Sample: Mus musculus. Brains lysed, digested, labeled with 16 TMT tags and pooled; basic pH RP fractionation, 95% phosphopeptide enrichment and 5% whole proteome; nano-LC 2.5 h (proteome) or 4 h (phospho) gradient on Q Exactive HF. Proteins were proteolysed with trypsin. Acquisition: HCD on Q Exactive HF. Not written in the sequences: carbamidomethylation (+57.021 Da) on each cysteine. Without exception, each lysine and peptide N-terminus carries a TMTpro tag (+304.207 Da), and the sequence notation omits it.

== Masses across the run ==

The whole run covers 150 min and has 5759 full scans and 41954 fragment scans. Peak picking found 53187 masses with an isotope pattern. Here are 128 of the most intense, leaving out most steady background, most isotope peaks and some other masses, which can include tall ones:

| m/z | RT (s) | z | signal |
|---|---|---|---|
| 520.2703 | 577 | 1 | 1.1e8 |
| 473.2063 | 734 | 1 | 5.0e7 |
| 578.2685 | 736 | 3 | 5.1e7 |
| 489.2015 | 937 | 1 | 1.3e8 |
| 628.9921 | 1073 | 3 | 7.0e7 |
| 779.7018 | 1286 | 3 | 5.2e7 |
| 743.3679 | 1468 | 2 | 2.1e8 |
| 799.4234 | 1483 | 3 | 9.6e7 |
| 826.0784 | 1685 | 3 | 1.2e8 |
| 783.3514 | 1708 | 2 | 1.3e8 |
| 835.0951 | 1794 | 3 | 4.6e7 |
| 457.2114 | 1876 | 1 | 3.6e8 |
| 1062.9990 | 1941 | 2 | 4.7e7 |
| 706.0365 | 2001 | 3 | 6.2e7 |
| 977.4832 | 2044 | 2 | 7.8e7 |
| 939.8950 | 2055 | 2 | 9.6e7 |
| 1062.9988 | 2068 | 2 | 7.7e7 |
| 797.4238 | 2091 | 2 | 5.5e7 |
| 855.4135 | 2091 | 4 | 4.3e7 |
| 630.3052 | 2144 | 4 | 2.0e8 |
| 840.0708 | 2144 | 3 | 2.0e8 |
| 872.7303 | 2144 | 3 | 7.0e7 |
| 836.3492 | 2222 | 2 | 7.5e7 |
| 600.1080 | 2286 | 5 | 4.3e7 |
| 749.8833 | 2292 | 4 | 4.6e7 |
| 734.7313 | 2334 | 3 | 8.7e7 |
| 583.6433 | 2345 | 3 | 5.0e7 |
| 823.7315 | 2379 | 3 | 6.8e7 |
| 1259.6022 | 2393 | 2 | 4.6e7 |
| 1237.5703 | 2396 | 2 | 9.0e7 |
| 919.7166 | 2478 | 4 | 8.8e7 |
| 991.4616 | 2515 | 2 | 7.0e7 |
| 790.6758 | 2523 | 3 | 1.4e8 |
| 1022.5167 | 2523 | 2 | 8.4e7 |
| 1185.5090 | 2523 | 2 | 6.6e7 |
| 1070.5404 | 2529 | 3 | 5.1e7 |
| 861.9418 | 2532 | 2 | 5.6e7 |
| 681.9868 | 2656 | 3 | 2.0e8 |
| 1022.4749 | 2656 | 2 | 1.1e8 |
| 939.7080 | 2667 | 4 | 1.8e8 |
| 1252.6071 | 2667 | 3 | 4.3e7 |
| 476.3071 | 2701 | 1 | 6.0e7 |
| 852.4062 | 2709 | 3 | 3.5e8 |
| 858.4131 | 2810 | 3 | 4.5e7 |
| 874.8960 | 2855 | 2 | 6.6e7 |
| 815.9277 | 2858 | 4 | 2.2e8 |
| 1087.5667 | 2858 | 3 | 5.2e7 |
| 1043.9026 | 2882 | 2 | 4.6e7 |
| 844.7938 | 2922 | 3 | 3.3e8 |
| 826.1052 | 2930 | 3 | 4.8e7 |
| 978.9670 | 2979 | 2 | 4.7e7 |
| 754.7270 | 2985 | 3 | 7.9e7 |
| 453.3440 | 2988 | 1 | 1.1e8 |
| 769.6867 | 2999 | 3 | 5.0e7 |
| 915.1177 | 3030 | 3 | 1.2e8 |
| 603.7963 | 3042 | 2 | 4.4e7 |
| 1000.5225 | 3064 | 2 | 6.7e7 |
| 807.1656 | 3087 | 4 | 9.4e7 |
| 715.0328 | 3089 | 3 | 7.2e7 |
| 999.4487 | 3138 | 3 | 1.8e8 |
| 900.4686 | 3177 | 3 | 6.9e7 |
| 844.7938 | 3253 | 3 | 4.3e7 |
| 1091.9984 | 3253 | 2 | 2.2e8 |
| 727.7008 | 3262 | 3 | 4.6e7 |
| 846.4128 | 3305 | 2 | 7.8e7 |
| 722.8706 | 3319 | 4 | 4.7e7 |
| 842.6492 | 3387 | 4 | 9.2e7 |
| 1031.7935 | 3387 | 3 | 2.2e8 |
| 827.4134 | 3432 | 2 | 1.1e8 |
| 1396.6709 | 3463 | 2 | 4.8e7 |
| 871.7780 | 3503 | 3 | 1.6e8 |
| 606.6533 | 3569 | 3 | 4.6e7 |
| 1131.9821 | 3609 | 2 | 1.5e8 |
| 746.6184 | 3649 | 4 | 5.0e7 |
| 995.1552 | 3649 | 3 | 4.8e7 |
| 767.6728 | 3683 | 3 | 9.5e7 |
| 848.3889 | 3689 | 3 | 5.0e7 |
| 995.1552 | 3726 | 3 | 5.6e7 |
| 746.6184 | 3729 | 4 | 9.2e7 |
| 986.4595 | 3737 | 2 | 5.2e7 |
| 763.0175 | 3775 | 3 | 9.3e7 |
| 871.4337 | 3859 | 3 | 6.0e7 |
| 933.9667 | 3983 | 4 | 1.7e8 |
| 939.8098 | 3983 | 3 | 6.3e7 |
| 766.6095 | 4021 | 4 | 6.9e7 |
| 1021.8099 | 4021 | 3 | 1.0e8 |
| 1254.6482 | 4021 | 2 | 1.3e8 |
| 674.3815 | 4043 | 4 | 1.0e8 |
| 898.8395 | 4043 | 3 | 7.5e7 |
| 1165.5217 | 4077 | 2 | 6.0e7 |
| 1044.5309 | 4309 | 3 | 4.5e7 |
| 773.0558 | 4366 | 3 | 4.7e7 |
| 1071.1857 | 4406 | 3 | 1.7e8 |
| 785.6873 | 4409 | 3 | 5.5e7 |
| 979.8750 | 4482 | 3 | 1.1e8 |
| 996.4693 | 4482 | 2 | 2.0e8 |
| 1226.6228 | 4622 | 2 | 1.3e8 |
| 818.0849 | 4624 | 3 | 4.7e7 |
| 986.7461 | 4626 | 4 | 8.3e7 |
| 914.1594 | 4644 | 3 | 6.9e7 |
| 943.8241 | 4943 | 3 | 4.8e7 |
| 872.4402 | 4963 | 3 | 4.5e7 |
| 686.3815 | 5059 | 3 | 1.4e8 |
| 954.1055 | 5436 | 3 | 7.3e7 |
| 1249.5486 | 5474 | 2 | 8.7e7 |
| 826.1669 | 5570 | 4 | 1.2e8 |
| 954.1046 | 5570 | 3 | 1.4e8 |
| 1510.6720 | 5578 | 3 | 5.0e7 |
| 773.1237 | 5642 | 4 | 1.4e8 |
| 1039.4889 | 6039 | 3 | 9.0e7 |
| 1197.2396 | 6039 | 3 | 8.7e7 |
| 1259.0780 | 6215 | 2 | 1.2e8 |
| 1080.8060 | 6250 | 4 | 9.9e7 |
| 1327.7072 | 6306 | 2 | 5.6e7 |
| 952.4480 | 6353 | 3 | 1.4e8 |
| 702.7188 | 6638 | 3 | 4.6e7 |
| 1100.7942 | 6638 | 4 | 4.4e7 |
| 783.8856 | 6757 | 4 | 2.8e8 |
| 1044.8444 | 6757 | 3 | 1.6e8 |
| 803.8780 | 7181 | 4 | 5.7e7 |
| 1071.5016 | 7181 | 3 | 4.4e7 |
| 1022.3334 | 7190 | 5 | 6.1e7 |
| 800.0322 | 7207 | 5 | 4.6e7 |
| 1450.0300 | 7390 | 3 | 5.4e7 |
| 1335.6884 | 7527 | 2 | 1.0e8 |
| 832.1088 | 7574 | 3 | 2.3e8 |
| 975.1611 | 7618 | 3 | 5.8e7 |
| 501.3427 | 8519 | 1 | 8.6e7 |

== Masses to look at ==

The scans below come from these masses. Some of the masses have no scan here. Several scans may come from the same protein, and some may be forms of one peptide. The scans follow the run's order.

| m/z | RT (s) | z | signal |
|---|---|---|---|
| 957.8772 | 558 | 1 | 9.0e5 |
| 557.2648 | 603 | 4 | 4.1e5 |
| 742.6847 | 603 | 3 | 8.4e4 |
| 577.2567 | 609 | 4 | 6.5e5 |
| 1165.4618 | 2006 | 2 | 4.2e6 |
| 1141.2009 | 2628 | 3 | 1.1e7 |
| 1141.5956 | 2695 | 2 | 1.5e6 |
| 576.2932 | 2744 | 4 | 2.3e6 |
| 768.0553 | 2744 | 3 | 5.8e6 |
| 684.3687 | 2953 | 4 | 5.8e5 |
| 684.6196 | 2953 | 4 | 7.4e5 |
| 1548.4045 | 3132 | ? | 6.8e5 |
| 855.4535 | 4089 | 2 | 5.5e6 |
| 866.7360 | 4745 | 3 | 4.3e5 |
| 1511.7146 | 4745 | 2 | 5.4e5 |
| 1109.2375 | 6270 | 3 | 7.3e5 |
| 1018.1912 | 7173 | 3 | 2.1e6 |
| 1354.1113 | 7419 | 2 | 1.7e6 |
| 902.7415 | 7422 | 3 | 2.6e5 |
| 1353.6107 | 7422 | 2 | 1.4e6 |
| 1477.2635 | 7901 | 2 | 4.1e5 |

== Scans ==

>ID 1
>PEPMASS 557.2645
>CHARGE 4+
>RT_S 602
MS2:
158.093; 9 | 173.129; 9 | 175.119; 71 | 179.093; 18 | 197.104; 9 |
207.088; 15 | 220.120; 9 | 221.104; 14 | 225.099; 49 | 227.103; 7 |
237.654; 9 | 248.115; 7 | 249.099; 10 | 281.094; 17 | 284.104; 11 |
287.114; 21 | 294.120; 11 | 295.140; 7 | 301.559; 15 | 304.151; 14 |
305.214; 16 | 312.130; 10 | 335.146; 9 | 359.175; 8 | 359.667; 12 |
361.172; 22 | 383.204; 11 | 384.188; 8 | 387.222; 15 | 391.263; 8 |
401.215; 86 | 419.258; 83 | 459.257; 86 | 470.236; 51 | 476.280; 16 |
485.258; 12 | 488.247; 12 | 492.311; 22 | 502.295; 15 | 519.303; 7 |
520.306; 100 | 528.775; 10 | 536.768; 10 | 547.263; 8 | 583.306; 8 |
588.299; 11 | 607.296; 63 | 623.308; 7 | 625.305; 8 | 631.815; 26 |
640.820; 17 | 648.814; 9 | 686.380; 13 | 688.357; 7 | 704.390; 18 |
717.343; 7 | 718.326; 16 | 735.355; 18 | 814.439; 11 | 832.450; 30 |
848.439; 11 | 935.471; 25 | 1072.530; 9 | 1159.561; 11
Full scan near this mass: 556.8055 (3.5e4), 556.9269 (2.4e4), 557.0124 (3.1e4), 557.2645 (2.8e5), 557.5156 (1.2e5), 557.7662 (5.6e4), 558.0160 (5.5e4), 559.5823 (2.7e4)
Peak annotations: 175.119 [y1 +R], 401.215 [y3 +PE], 419.258 [b1 +N], 520.306 [b2 +T], 704.390 [b4 +PS], 832.450 [b5 +Q], 485.258 [b6^2 +H], 528.775 [b7^2 +S], 640.820 [b9^2 +HS], 158.093 [y1-17], 383.204 [y3-18], 384.188 [y3-17], 470.236 [y4-98], 607.296 [y5-98], 304.151 [y5-98^2], 735.355 [y6-98], 848.439 [y7-98], 935.471 [y8-98], 1072.530 [y9-98], 536.768 [y9-98^2], 1159.561 [y10-98], 648.814 [y11-98^2], 502.295 [b2-18], 686.380 [b4-18], 814.439 [b5-18], 588.299 [b8-18^2], 631.815 [b9-18^2], 688.357 [b10-18^2], 391.263 [a1], 492.311 [a2], 197.104 [internal-HS-28], 207.088 [internal-HS-18], 225.099 [internal-HS], 227.103 [internal-PE], 294.120 [internal-SHS-18], 312.130 [internal-SHS], 305.214 [cleaved tag]
Rank 1: NTPSQHSHSIQHS[Phospho]PER
Confidence in the match: confident
Source protein: Bcl-2-associated transcription factor 1 (Bclaf1, Q8K019)

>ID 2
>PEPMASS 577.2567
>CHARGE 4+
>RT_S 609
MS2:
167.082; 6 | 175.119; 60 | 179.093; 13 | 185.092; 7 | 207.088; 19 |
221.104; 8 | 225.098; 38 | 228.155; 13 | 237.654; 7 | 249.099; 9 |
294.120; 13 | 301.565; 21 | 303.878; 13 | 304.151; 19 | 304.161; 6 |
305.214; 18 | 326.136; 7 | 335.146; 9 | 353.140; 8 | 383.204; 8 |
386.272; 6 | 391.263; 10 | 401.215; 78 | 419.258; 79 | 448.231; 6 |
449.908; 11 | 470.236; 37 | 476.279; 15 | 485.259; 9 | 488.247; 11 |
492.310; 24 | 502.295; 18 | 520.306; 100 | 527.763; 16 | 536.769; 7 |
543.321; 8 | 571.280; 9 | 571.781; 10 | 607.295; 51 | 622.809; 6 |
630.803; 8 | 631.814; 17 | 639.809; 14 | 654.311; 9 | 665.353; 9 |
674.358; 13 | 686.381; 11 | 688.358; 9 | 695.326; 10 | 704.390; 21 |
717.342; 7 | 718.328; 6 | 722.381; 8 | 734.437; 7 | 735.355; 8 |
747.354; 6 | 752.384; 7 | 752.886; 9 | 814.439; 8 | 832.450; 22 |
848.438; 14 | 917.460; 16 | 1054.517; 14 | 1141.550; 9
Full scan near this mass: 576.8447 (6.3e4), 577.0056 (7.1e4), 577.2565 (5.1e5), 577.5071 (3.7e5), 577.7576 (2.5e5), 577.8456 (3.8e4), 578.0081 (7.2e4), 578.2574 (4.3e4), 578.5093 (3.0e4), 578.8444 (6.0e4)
Against scan 1, this peptide measures about 79.97 Da heavier. Shared peaks include that scan's b1, b2, b4, b5, b6^2, y1 and y3.
Peak annotations: 175.119 [y1 +R], 304.161 [y2 +E], 401.215 [y3 +P], 353.140 [y5^2 +HS[Phospho]], 419.258 [b1 +N], 520.306 [b2 +T], 704.390 [b4 +PS], 832.450 [b5 +Q], 485.259 [b6^2 +H], 383.204 [y3-18], 470.236 [y4-98], 607.295 [y5-98], 304.151 [y5-98^2], 735.355 [y6-98], 848.438 [y7-98], 536.769 [y9-98^2], 502.295 [b2-18], 686.381 [b4-18], 814.439 [b5-18], 631.814 [b9-98^2], 688.358 [b10-98^2], 752.384 [b11-98^2], 391.263 [a1], 492.310 [a2], 167.082 [internal-PS-18], 185.092 [internal-PS], 207.088 [internal-HS-18], 225.098 [internal-HS], 305.214 [cleaved tag], 752.886 [b11-98^2 iso1]
Rank 1: NTPSQHS[Phospho]HSIQHS[Phospho]PER
Confidence in the match: tentative
Next best: NTPSQHSHS[Phospho]IQHS[Phospho]PER - tentative
The site of the modification is ambiguous.
Source protein: Bcl-2-associated transcription factor 1 (Bclaf1, Q8K019)

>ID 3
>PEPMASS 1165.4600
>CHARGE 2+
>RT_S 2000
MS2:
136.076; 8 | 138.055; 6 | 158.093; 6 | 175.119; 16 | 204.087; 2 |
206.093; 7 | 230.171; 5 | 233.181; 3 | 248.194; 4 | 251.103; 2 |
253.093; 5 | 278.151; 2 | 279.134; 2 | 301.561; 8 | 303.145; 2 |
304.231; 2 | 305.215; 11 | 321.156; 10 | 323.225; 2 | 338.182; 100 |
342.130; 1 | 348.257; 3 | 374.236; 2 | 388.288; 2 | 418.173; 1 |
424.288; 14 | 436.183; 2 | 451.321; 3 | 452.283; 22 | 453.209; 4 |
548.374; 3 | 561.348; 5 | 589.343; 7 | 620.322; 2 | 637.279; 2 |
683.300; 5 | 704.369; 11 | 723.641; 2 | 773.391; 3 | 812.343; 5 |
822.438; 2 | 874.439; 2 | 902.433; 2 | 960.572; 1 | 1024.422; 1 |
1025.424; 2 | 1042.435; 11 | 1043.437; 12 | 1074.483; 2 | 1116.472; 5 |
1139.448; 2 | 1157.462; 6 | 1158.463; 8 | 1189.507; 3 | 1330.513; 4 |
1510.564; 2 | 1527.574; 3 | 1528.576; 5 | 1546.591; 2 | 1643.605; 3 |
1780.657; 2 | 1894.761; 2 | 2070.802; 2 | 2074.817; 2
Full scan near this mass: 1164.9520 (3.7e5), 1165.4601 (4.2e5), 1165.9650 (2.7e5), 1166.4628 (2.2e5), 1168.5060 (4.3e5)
Peak annotations: 175.119 [y1 +R], 338.182 [y2 +Y], 453.209 [y3 +D], 683.300 [y5 +TE], 812.343 [y6 +E], 1042.435 [y8 +TE], 1157.462 [y9 +D], 452.283 [b1 +F], 589.343 [b2 +H], 704.369 [b3 +D], 158.093 [y1-17], 321.156 [y2-17], 436.183 [y3-17], 1024.422 [y8-18], 1139.448 [y9-18], 1527.574 [y13-98], 773.391 [b4-98], 902.433 [b5-98], 1074.483 [b7-98], 1189.507 [b8-98], 424.288 [a1], 561.348 [a2], 253.093 [internal-HD], 136.076 [imm(Y)], 305.215 [cleaved tag], 1025.424 [y8-18 iso1], 1043.437 [y8 iso1], 1158.463 [y9 iso1], 1528.576 [y13-98 iso1]
Rank 1: FHDS[Phospho]EGDDTEETEDYR picked at isotope +1
Confidence in the match: confident
Source protein: Bcl-2-associated transcription factor 1 (Bclaf1, Q8K019)

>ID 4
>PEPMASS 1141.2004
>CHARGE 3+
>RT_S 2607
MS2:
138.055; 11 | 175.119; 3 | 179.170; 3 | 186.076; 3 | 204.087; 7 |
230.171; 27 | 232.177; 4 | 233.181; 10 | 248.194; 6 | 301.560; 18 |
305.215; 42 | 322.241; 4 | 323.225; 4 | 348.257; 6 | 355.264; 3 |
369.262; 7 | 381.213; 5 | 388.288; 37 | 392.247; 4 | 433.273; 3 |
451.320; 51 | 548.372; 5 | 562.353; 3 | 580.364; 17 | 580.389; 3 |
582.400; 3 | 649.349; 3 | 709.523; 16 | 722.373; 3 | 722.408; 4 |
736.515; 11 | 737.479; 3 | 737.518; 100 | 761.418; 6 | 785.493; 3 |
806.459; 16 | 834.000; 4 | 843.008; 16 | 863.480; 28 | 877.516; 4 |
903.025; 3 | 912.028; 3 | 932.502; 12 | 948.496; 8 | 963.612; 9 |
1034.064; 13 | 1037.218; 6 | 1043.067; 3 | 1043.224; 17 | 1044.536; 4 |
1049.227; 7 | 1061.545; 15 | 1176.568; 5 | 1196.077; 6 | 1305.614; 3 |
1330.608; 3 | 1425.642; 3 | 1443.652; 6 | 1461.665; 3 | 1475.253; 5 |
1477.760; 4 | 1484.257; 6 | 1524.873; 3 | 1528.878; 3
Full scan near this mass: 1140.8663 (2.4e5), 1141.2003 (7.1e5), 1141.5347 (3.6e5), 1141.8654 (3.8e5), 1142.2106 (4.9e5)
Peak annotations: 451.320 [y1 +K], 580.364 [y2 +E], 806.459 [y4 +PE], 863.480 [y5 +G], 737.518 [b1 +K], 369.262 [b1^2], 963.612 [b3 +PE], 785.493 [b6^2 +SSK], 843.008 [b7^2 +D], 562.353 [y2-18], 932.502 [y6-98], 1061.545 [y7-98], 1176.568 [y8-98], 1305.614 [y9-98], 834.000 [b7-18^2], 877.516 [b8-98^2], 709.523 [a1], 948.496 [internal-PESSKD], 305.215 [cleaved tag]
Rank 1: KPESSKDS[Phospho]S[Phospho]EDES[Phospho]GPEEK
Confidence in the match: fairly confident
Next best: KPESS[Phospho]KDSS[Phospho]EDES[Phospho]GPEEK - doubtful; KPES[Phospho]SKDSS[Phospho]EDES[Phospho]GPEEK - doubtful
The site of the modification is ambiguous.
Source protein: MACRO domain containing 2 (Macrod2, Q6DFY7)

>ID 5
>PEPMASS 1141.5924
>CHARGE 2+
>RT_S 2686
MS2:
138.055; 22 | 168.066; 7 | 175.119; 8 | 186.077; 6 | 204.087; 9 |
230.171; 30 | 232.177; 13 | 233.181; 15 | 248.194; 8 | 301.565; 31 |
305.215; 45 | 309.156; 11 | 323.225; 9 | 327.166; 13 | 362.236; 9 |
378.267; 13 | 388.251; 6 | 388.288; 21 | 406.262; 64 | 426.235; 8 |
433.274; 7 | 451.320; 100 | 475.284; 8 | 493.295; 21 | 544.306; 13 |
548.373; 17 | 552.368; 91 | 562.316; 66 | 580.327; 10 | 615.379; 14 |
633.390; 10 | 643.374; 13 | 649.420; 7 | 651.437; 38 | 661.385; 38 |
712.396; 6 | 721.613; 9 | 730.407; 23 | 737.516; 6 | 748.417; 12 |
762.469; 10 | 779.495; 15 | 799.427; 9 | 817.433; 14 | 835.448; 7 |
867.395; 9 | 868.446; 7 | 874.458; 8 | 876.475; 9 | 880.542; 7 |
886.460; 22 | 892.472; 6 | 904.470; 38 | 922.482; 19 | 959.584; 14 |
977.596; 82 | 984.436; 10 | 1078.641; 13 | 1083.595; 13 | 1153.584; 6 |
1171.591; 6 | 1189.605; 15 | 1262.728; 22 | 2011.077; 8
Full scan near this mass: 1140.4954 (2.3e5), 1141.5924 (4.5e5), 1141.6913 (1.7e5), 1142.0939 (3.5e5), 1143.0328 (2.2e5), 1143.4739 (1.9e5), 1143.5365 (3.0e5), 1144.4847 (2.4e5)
Peak annotations: 451.320 [y1 +K], 552.368 [y2 +T], 651.437 [y3 +V], 779.495 [y4 +Q], 880.542 [y5 +T], 977.596 [y6 +P], 1078.641 [y7 +T], 1262.728 [y9 +PS], 406.262 [b1 +T], 493.295 [b2 +S], 580.327 [b3 +S], 762.469 [y4-17], 959.584 [y6-18], 475.284 [b2-18], 562.316 [b3-18], 661.385 [b4-18], 748.417 [b5-98], 835.448 [b6-98], 922.482 [b7-98], 378.267 [a1], 309.156 [internal-PTQ-18], 327.166 [internal-PTQ], 426.235 [internal-PTQV], 305.215 [cleaved tag]
Rank 1: TSSVS[Phospho]SSPSTPTQVTK
Confidence in the match: tentative
Next best: TSSVSSS[Phospho]PSTPTQVTK - doubtful; TSSVSS[Phospho]SPSTPTQVTK - doubtful; TSS[Phospho]VSSSPSTPTQVTK - doubtful
The site of the modification is ambiguous.
Source protein: 5'-AMP-activated protein kinase subunit gamma-2 (Prkag2, Q91WG5)

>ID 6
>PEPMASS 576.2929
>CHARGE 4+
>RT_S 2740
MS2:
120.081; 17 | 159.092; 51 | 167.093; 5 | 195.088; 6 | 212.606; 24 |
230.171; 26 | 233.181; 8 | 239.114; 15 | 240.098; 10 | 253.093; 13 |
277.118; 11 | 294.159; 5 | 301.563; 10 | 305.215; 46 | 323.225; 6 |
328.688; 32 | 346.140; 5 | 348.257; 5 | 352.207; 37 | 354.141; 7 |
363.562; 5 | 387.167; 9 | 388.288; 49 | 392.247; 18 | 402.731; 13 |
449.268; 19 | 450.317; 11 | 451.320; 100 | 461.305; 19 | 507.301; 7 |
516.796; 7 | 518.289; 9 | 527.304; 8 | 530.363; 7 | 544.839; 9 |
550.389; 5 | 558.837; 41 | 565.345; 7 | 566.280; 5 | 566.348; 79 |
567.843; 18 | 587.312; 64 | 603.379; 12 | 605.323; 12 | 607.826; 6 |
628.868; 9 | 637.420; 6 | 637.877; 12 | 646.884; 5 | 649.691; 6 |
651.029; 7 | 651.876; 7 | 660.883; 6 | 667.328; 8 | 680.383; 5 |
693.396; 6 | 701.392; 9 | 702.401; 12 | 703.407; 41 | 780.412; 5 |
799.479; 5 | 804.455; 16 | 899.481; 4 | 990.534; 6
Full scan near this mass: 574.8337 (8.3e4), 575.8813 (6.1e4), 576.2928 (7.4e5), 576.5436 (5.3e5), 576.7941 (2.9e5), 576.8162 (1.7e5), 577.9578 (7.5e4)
Peak annotations: 451.320 [y1 +K], 566.348 [y2 +D], 703.407 [y3 +H], 352.207 [y3^2], 804.455 [y4 +T], 402.731 [y4^2], 990.534 [y5 +W], 507.301 [y7^3 +PK], 392.247 [b1 +S], 449.268 [b2 +G], 518.289 [b3-98], 607.826 [b6-98^2], 354.141 [internal-THD], 159.092 [imm(W)], 305.215 [cleaved tag]
Rank 1: SGS[Phospho]S[Phospho]PKWTHDK
Confidence in the match: confident
Source protein: Bcl-2-associated transcription factor 1 (Bclaf1, Q8K019)

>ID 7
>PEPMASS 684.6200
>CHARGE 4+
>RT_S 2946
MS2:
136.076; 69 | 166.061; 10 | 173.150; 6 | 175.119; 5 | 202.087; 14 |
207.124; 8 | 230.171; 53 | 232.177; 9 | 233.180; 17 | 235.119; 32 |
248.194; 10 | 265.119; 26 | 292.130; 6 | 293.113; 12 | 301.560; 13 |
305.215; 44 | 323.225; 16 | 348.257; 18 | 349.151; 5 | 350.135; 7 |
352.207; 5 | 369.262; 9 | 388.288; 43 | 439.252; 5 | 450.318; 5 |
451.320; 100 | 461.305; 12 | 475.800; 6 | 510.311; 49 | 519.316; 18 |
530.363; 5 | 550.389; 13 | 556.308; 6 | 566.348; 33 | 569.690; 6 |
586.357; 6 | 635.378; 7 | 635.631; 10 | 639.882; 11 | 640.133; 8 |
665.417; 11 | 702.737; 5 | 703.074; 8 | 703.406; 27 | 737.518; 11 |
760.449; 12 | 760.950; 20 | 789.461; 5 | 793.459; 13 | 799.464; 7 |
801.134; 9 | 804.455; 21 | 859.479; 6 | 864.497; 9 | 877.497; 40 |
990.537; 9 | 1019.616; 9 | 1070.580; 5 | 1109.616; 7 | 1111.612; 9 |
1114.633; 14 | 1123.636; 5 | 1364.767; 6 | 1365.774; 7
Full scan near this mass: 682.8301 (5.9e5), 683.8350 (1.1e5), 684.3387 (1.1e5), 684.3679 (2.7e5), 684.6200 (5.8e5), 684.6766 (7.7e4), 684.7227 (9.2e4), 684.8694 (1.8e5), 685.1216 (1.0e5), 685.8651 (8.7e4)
Peak annotations: 451.320 [y1 +K], 566.348 [y2 +D], 703.406 [y3 +H], 352.207 [y3^2], 804.455 [y4 +T], 990.537 [y5 +W], 760.449 [y7^2 +PK], 737.518 [b1 +K], 369.262 [b1^2], 475.800 [b4-98^2], 305.215 [cleaved tag], 760.950 [y7^2 iso1]
Rank 1: KSGS[Phospho]S[Phospho]PKWTHDK picked at isotope +1
Confidence in the match: tentative
Next best: KS[Phospho]GSS[Phospho]PKWTHDK picked at isotope +1 - tentative
The site of the modification is ambiguous.
Source protein: Bcl-2-associated transcription factor 1 (Bclaf1, Q8K019)

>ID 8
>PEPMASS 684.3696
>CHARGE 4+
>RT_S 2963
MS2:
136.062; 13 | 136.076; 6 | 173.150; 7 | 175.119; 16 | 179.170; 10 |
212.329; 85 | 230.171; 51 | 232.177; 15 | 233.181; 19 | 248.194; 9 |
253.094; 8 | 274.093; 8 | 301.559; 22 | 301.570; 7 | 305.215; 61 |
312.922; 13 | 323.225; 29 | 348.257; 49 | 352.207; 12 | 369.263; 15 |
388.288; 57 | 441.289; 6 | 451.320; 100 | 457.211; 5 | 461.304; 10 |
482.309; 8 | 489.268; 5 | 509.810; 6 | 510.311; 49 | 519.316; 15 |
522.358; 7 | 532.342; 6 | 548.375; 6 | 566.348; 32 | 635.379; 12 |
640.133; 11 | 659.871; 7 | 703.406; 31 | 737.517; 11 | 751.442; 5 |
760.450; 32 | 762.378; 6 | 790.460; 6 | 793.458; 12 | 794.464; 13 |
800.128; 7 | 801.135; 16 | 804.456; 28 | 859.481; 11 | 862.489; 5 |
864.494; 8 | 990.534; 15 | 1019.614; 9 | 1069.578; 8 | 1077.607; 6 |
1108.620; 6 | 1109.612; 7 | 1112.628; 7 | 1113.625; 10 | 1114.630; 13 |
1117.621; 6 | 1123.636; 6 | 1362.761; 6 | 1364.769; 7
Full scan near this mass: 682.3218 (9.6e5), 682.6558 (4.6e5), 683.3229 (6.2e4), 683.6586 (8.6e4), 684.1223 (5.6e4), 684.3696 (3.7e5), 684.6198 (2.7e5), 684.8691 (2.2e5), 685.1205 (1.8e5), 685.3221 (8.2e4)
Compared with scan 6, this peptide measures about 432.31 Da heavier. Recurring here: scan 6's y1, y2, y3, y3^2, y4 and y5.
Peak annotations: 451.320 [y1 +K], 566.348 [y2 +D], 703.406 [y3 +H], 352.207 [y3^2], 804.456 [y4 +T], 990.534 [y5 +W], 760.450 [y7^2 +PK], 737.517 [b1 +K], 369.263 [b1^2], 441.289 [b3^2 +SG], 751.442 [y7-18^2], 659.871 [parent-98^4], 1069.578 [internal-PKWTHD], 305.215 [cleaved tag]
Rank 1: KSGS[Phospho]S[Phospho]PKWTHDK
Confidence in the match: fairly confident
Next best: KS[Phospho]GSS[Phospho]PKWTHDK - doubtful
The site of the modification is ambiguous.
Source protein: Bcl-2-associated transcription factor 1 (Bclaf1, Q8K019)

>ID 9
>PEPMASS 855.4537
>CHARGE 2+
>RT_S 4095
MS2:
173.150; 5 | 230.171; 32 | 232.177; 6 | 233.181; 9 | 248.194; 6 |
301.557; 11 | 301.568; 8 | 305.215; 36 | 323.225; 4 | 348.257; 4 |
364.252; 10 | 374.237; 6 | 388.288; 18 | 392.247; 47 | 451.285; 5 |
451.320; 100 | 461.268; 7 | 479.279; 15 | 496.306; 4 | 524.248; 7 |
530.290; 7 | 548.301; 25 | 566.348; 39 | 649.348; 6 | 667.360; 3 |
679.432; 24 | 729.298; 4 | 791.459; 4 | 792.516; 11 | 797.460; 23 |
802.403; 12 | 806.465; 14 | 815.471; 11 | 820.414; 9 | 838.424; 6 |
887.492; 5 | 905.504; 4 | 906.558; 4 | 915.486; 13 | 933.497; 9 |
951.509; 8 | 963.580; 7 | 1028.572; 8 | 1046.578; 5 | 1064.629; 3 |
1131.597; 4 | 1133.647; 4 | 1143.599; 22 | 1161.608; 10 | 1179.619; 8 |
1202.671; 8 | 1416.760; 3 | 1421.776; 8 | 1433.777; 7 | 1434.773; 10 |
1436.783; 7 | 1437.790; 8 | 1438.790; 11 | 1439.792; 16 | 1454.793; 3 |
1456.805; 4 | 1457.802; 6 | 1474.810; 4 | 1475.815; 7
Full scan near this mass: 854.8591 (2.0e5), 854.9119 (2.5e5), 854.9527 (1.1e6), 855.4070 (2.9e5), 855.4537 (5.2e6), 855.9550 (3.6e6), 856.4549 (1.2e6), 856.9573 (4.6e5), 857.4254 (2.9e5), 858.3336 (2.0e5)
Peak annotations: 451.320 [y1 +K], 566.348 [y2 +D], 679.432 [y3 +L], 792.516 [y4 +L], 906.558 [y5 +N], 963.580 [y6 +G], 1064.629 [y7 +T], 392.247 [b1 +S], 479.279 [b2 +S], 1133.647 [y8-98], 461.268 [b2-18], 548.301 [b3-98], 649.348 [b4-98], 820.414 [b6-98], 933.497 [b7-98], 1046.578 [b8-98], 1161.608 [b9-98], 364.252 [a1], 451.285 [a2], 806.465 [parent-98^2], 305.215 [cleaved tag]
Rank 1: SSS[Phospho]TGNLLDK
Confidence in the match: fairly confident
Source protein: BAR/IMD domain-containing adapter protein 2 (Baiap2, Q8BKX1)

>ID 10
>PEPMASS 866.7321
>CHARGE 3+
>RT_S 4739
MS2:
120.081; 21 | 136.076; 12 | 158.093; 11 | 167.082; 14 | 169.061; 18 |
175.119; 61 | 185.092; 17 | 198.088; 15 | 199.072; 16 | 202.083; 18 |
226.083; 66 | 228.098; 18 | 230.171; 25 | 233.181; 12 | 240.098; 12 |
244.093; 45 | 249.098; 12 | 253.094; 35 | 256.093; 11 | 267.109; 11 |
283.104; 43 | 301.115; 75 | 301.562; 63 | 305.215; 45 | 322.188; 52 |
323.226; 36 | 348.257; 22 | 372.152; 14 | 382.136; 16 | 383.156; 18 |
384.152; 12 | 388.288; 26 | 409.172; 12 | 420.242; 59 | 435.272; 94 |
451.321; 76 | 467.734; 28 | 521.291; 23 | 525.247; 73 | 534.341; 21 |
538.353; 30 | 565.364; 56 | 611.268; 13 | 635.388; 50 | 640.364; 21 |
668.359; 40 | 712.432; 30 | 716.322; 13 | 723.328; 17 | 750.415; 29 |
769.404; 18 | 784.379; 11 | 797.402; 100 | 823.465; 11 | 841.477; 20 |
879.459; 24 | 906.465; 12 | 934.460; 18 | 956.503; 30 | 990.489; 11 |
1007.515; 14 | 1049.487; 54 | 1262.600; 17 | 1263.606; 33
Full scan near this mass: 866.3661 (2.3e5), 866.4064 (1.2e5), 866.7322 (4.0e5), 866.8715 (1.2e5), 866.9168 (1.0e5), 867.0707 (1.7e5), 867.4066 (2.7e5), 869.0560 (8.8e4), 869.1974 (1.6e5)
Peak annotations: 451.321 [y1 +K], 565.364 [y2 +N], 712.432 [y3 +F], 841.477 [y4 +E], 956.503 [y5 +D], 420.242 [b1 +D], 521.291 [b2 +T], 668.359 [b3 +F], 797.402 [b4 +E], 934.460 [b5 +H], 467.734 [b5^2], 1049.487 [b6 +D], 525.247 [b6^2], 823.465 [y4-18], 716.322 [b10-98^2], 640.364 [a3], 769.404 [a4], 906.465 [a5], 382.136 [internal-EHD], 120.081 [imm(F)], 305.215 [cleaved tag]
Rank 1: DTFEHDPSES[Phospho]IDEFNK
Confidence in the match: tentative
Next best: DTFEHDPS[Phospho]ESIDEFNK - doubtful
The site of the modification is ambiguous.
Source protein: Bcl-2-associated transcription factor 1 (Bclaf1, Q8K019)

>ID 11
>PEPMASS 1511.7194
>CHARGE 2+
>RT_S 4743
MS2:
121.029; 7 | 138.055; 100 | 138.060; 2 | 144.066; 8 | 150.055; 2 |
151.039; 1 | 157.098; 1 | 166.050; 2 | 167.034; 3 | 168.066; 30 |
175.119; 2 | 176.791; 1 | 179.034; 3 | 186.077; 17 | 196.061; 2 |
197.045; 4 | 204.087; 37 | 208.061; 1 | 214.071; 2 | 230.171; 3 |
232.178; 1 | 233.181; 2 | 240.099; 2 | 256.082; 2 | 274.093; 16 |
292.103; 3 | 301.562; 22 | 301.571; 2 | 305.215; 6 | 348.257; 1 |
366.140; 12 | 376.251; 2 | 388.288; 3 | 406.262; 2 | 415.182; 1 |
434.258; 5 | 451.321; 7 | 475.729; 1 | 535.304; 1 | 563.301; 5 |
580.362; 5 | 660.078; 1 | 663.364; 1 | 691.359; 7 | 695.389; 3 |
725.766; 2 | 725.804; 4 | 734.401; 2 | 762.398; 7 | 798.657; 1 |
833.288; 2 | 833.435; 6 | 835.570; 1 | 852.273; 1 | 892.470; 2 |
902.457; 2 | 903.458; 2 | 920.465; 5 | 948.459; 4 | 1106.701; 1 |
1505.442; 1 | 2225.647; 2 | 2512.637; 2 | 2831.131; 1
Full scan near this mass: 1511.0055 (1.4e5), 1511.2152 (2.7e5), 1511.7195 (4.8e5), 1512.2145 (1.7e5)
Peak annotations: 451.321 [y1 +K], 580.362 [y2 +E], 695.389 [y3 +D], 434.258 [b1 +E], 563.301 [b2 +E], 691.359 [b3 +Q], 762.398 [b4 +A], 833.435 [b5 +A], 920.465 [b6 +S], 902.457 [b6-18], 406.262 [a1], 535.304 [a2], 663.364 [a3], 734.401 [a4], 892.470 [a6], 305.215 [cleaved tag], 903.458 [b6-18 iso1]
Rank 1: EEQAASPVAEDVGDVGVSS[Phospho]DDEK picked at isotope +1
Confidence in the match: tentative
Next best: EEQAASPVAEDVGDVGVS[Phospho]SDDEK picked at isotope +1 - doubtful
The site of the modification is ambiguous.
Source protein: Phosphatidate phosphatase LPIN2 (Lpin2, Q99PI5)

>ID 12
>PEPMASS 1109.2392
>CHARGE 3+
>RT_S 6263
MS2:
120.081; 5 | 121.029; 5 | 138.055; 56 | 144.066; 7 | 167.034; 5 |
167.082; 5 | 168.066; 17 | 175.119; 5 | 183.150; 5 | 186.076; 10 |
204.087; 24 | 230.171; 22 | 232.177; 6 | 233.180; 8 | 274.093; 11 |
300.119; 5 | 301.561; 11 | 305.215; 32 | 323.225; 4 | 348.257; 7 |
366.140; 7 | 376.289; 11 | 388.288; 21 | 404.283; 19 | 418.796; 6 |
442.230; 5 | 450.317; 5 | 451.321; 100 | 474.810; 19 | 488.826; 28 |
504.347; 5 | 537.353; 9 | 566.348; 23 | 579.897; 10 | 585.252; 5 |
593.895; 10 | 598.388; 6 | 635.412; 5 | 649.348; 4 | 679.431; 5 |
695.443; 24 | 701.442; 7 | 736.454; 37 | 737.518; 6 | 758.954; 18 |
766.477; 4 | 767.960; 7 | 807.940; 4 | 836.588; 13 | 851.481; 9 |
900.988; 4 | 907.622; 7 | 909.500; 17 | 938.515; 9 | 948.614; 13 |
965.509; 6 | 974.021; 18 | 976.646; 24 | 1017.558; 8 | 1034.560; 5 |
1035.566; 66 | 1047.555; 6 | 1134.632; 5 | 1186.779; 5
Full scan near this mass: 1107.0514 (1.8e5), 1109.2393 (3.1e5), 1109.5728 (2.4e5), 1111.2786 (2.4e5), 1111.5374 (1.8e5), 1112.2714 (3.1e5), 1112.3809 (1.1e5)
Peak annotations: 451.321 [y1 +K], 566.348 [y2 +D], 679.431 [y3 +L], 736.454 [y4 +G], 851.481 [y5 +D], 938.515 [y6 +S], 1035.566 [y7 +P], 1134.632 [y8 +V], 404.283 [b1 +V], 836.588 [b2 +K], 418.796 [b2^2], 907.622 [b3 +A], 807.940 [b9^2], 1017.558 [y7-18], 976.646 [b4-98], 488.826 [b4-98^2], 537.353 [b5-98^2], 1186.779 [b6-98], 593.895 [b6-98^2], 701.442 [b8-98^2], 758.954 [b9-98^2], 909.500 [b12-98^2], 974.021 [b13-98^2], 1047.555 [b14-98^2], 376.289 [a1], 300.119 [internal-PSD], 504.347 [internal-KA], 585.252 [internal-PSDGLD], 120.081 [imm(F)], 305.215 [cleaved tag]
Rank 1: VKAS[Phospho]PITNDGEDEFVPSDGLDK
Confidence in the match: confident
Source protein: DNA topoisomerase 2-beta (Top2b, Q64511)

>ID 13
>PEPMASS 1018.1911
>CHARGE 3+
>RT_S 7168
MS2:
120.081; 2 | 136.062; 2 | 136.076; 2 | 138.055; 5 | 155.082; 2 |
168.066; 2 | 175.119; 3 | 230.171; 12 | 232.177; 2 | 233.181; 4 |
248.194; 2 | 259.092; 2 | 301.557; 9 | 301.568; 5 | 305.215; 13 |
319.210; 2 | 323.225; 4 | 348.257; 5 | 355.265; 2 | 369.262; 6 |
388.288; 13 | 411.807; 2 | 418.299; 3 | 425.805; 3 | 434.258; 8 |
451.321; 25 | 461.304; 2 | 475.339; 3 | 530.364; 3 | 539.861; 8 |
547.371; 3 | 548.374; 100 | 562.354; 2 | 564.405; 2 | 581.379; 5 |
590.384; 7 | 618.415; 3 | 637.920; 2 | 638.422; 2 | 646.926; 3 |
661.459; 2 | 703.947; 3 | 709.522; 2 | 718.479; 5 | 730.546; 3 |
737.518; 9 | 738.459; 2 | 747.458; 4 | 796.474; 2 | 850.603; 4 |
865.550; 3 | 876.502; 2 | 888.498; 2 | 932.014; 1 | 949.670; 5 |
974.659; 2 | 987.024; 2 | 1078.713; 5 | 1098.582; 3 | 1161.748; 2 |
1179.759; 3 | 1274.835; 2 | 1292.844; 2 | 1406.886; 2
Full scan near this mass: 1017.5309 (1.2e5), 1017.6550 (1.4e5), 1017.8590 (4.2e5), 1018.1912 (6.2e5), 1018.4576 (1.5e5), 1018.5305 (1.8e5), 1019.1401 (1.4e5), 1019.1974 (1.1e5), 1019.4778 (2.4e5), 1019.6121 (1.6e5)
Peak annotations: 451.321 [y1 +K], 548.374 [y2 +P], 661.459 [y3 +I], 718.479 [y4 +G], 865.550 [y5 +F], 737.518 [b1 +K], 369.262 [b1^2], 850.603 [b2 +I], 425.805 [b2^2], 949.670 [b3 +V], 475.339 [b3^2], 1078.713 [b4 +E], 539.861 [b4^2], 1179.759 [b5 +T], 590.384 [b5^2], 1292.844 [b6 +I], 646.926 [b6^2], 1406.886 [b7 +N], 703.947 [b7^2], 530.364 [y2-18], 1161.748 [b5-18], 581.379 [b5-18^2], 1274.835 [b6-18], 637.920 [b6-18^2], 738.459 [b8-98^2], 709.522 [a1], 120.081 [imm(F)], 305.215 [cleaved tag], 638.422 [b6-18^2 iso1]
Rank 1: KIVETINS[Phospho]DS[Phospho]DSEFGIPK picked at isotope +1
Confidence in the match: doubtful
Next best: KIVETINS[Phospho]DSDS[Phospho]EFGIPK picked at isotope +1 - doubtful; KIVETINSDS[Phospho]DS[Phospho]EFGIPK picked at isotope +1 - doubtful
The site of the modification is ambiguous.
Source protein: DNA topoisomerase 2-beta (Top2b, Q64511)

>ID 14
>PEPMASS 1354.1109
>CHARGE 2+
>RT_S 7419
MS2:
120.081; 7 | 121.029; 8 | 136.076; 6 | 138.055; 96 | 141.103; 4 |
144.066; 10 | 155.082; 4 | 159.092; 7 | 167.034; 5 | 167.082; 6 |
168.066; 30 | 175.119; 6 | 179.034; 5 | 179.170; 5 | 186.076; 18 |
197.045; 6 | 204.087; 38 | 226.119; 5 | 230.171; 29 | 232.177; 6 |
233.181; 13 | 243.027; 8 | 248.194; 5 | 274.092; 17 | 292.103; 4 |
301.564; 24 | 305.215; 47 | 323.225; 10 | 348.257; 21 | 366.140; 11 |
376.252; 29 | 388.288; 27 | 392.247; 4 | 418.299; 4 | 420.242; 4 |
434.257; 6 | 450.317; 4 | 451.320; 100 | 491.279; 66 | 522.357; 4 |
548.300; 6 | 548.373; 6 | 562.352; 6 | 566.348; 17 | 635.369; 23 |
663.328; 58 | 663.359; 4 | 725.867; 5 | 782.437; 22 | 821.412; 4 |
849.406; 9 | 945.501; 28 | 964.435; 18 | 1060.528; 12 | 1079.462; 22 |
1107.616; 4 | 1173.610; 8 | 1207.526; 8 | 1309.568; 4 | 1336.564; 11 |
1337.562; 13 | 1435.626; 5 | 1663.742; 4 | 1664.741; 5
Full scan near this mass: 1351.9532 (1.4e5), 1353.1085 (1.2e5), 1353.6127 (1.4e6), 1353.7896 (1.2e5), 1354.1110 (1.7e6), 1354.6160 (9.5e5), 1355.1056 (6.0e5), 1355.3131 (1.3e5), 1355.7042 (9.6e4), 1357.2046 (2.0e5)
Peak annotations: 451.320 [y1 +K], 566.348 [y2 +D], 376.252 [b1 +A], 491.279 [b2 +D], 548.300 [b3 +G], 663.328 [b4 +D], 849.406 [b5 +W], 964.435 [b6 +D], 1079.462 [b7 +D], 1207.526 [b8 +Q], 1336.564 [b9 +E], 1435.626 [b10 +V], 1663.742 [b12 +LD], 635.369 [y3-98], 782.437 [y4-98], 945.501 [y5-98], 1060.528 [y6-98], 1173.610 [y7-98], 348.257 [a1], 821.412 [a5], 120.081 [imm(F)], 136.076 [imm(Y)], 159.092 [imm(W)], 305.215 [cleaved tag], 1337.562 [b9 iso1], 1664.741 [b12 iso1]
Rank 1: ADGDWDDQEVLDYFS[Phospho]DK picked at isotope +1
Confidence in the match: confident
Source protein: Bcl-2-associated transcription factor 1 (Bclaf1, Q8K019)

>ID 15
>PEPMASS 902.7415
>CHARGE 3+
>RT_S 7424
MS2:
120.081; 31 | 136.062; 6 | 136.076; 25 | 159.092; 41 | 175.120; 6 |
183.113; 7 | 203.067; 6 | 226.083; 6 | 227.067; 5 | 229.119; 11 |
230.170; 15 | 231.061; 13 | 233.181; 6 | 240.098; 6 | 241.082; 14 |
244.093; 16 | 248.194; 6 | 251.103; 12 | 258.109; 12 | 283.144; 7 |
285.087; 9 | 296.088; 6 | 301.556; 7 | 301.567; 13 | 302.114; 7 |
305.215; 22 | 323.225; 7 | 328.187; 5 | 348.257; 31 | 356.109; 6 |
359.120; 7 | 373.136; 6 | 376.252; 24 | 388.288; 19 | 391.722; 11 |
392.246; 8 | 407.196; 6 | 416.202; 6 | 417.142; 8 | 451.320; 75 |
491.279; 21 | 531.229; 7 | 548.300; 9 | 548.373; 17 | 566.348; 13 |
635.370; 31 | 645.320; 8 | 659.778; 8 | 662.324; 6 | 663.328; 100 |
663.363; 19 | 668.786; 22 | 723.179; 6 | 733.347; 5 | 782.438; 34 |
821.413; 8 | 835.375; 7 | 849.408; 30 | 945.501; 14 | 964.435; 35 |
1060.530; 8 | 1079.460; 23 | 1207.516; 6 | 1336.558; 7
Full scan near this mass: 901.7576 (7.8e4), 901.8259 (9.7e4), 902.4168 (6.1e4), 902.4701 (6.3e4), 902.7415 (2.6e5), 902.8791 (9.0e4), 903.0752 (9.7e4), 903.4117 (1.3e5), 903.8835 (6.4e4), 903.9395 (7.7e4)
Peak annotations: 451.320 [y1 +K], 566.348 [y2 +D], 733.347 [y3 +S[Phospho]], 376.252 [b1 +A], 491.279 [b2 +D], 548.300 [b3 +G], 663.328 [b4 +D], 849.408 [b5 +W], 964.435 [b6 +D], 1079.460 [b7 +D], 1207.516 [b8 +Q], 1336.558 [b9 +E], 635.370 [y3-98], 782.438 [y4-98], 391.722 [y4-98^2], 945.501 [y5-98], 1060.530 [y6-98], 645.320 [b4-18], 348.257 [a1], 821.413 [a5], 203.067 [internal-DD-28], 229.119 [internal-EV], 231.061 [internal-DD], 240.098 [internal-QE-18], 244.093 [internal-DQ], 258.109 [internal-QE], 302.114 [internal-DW], 328.187 [internal-VLD], 359.120 [internal-DDQ], 373.136 [internal-DQE], 417.142 [internal-DWD], 120.081 [imm(F)], 136.076 [imm(Y)], 159.092 [imm(W)], 305.215 [cleaved tag]
Rank 1: ADGDWDDQEVLDYFS[Phospho]DK
Confidence in the match: confident
Source protein: Bcl-2-associated transcription factor 1 (Bclaf1, Q8K019)

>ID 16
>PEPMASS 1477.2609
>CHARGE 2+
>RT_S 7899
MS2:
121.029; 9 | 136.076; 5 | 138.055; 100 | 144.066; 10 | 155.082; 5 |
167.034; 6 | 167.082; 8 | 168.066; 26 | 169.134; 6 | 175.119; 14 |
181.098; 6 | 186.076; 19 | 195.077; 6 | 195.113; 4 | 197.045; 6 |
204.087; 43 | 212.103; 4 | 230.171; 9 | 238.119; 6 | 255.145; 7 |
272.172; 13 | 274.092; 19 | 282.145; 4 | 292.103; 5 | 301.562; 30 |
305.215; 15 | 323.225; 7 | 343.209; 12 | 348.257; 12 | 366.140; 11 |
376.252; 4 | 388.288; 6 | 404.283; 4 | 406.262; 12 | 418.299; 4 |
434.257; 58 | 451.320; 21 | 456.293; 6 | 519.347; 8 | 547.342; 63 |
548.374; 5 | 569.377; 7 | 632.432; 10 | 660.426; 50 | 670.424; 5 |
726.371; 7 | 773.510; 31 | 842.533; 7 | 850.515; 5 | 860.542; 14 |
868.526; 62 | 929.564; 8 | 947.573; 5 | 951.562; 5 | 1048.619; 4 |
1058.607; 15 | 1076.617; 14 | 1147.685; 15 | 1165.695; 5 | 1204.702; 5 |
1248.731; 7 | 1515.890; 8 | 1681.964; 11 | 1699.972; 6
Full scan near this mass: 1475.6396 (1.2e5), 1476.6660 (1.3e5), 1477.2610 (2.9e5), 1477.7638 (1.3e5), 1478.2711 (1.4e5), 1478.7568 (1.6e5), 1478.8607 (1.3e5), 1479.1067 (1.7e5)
Peak annotations: 175.119 [y1 +R], 272.172 [y2 +P], 343.209 [y3 +A], 456.293 [y4 +I], 569.377 [y5 +L], 670.424 [y6 +T], 868.526 [y8 +PT], 434.257 [b1 +E], 547.342 [b2 +L], 660.426 [b3 +I], 773.510 [b4 +L], 860.542 [b5 +S], 947.573 [b6 +S], 1076.617 [b7 +E], 255.145 [y2-17], 850.515 [y8-18], 951.562 [y9-98], 1147.685 [y11-98], 1248.731 [y12-98], 1515.890 [y15-98], 842.533 [b5-18], 929.564 [b6-18], 1058.607 [b7-18], 406.262 [a1], 519.347 [a2], 632.432 [a3], 1048.619 [a7], 305.215 [cleaved tag]
Rank 1: ELILSSEPS[Phospho]PAVTPVT[Phospho]PTTLIAPR
Confidence in the match: leaning
Next best: ELILSSEPS[Phospho]PAVT[Phospho]PVTPTTLIAPR - doubtful
The site of the modification is ambiguous.
Source protein: Sorting nexin-2 (Snx2, Q9CWK8)

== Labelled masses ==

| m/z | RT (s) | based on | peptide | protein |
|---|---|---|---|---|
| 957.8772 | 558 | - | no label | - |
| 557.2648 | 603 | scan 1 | NTPSQHSHSIQHS[Phospho]PER | Bclaf1 |
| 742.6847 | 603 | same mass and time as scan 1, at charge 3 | NTPSQHSHSIQHS[Phospho]PER | Bclaf1 |
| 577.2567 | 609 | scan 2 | NTPSQHS[Phospho]HSIQHS[Phospho]PER (site uncertain) | Bclaf1 |
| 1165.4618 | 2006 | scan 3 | FHDS[Phospho]EGDDTEETEDYR picked at isotope +1 | Bclaf1 |
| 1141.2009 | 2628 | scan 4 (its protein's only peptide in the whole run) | KPESSKDS[Phospho]S[Phospho]EDES[Phospho]GPEEK (site uncertain) | Macrod2 (rests on one peptide) |
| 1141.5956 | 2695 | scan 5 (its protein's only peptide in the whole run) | TSSVS[Phospho]SSPSTPTQVTK (site uncertain) | Prkag2 (rests on one peptide) |
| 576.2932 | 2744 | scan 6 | SGS[Phospho]S[Phospho]PKWTHDK | Bclaf1 |
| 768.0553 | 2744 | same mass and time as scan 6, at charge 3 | SGS[Phospho]S[Phospho]PKWTHDK | Bclaf1 |
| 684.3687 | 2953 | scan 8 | KSGS[Phospho]S[Phospho]PKWTHDK (site uncertain) | Bclaf1 |
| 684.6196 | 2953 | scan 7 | KSGS[Phospho]S[Phospho]PKWTHDK picked at isotope +1 (site uncertain) | Bclaf1 |
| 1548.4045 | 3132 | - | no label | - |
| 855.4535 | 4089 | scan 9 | SSS[Phospho]TGNLLDK | Baiap2 |
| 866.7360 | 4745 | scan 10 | DTFEHDPSES[Phospho]IDEFNK (site uncertain) | Bclaf1 |
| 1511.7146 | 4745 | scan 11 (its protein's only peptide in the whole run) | EEQAASPVAEDVGDVGVSS[Phospho]DDEK picked at isotope +1 (site uncertain) | Lpin2 (rests on one peptide) |
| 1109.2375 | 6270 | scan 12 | VKAS[Phospho]PITNDGEDEFVPSDGLDK | Top2b |
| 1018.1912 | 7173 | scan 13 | KIVETINS[Phospho]DS[Phospho]DSEFGIPK picked at isotope +1 (site uncertain) | Top2b |
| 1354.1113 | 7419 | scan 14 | ADGDWDDQEVLDYFS[Phospho]DK picked at isotope +1 | Bclaf1 |
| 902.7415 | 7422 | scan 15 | ADGDWDDQEVLDYFS[Phospho]DK | Bclaf1 |
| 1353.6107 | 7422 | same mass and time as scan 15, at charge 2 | ADGDWDDQEVLDYFS[Phospho]DK | Bclaf1 |
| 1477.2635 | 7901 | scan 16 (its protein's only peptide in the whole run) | ELILSSEPS[Phospho]PAVTPVT[Phospho]PTTLIAPR (site uncertain) | Snx2 (rests on one peptide) |

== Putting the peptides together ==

- Scans 1, 2, 3, 6, 7, 8, 10, 14 and 15: 6 peptides of Bcl-2-associated transcription factor 1 (Bclaf1, Q8K019). These scans cover residues 189-204, 255-270, 369-385, 392-407 and 879-890 of its 919 residues.
- Scans 12 and 13: 2 peptides of DNA topoisomerase 2-beta (Top2b, Q64511). These scans cover residues 1384-1405 and 1502-1519 of its 1612 residues.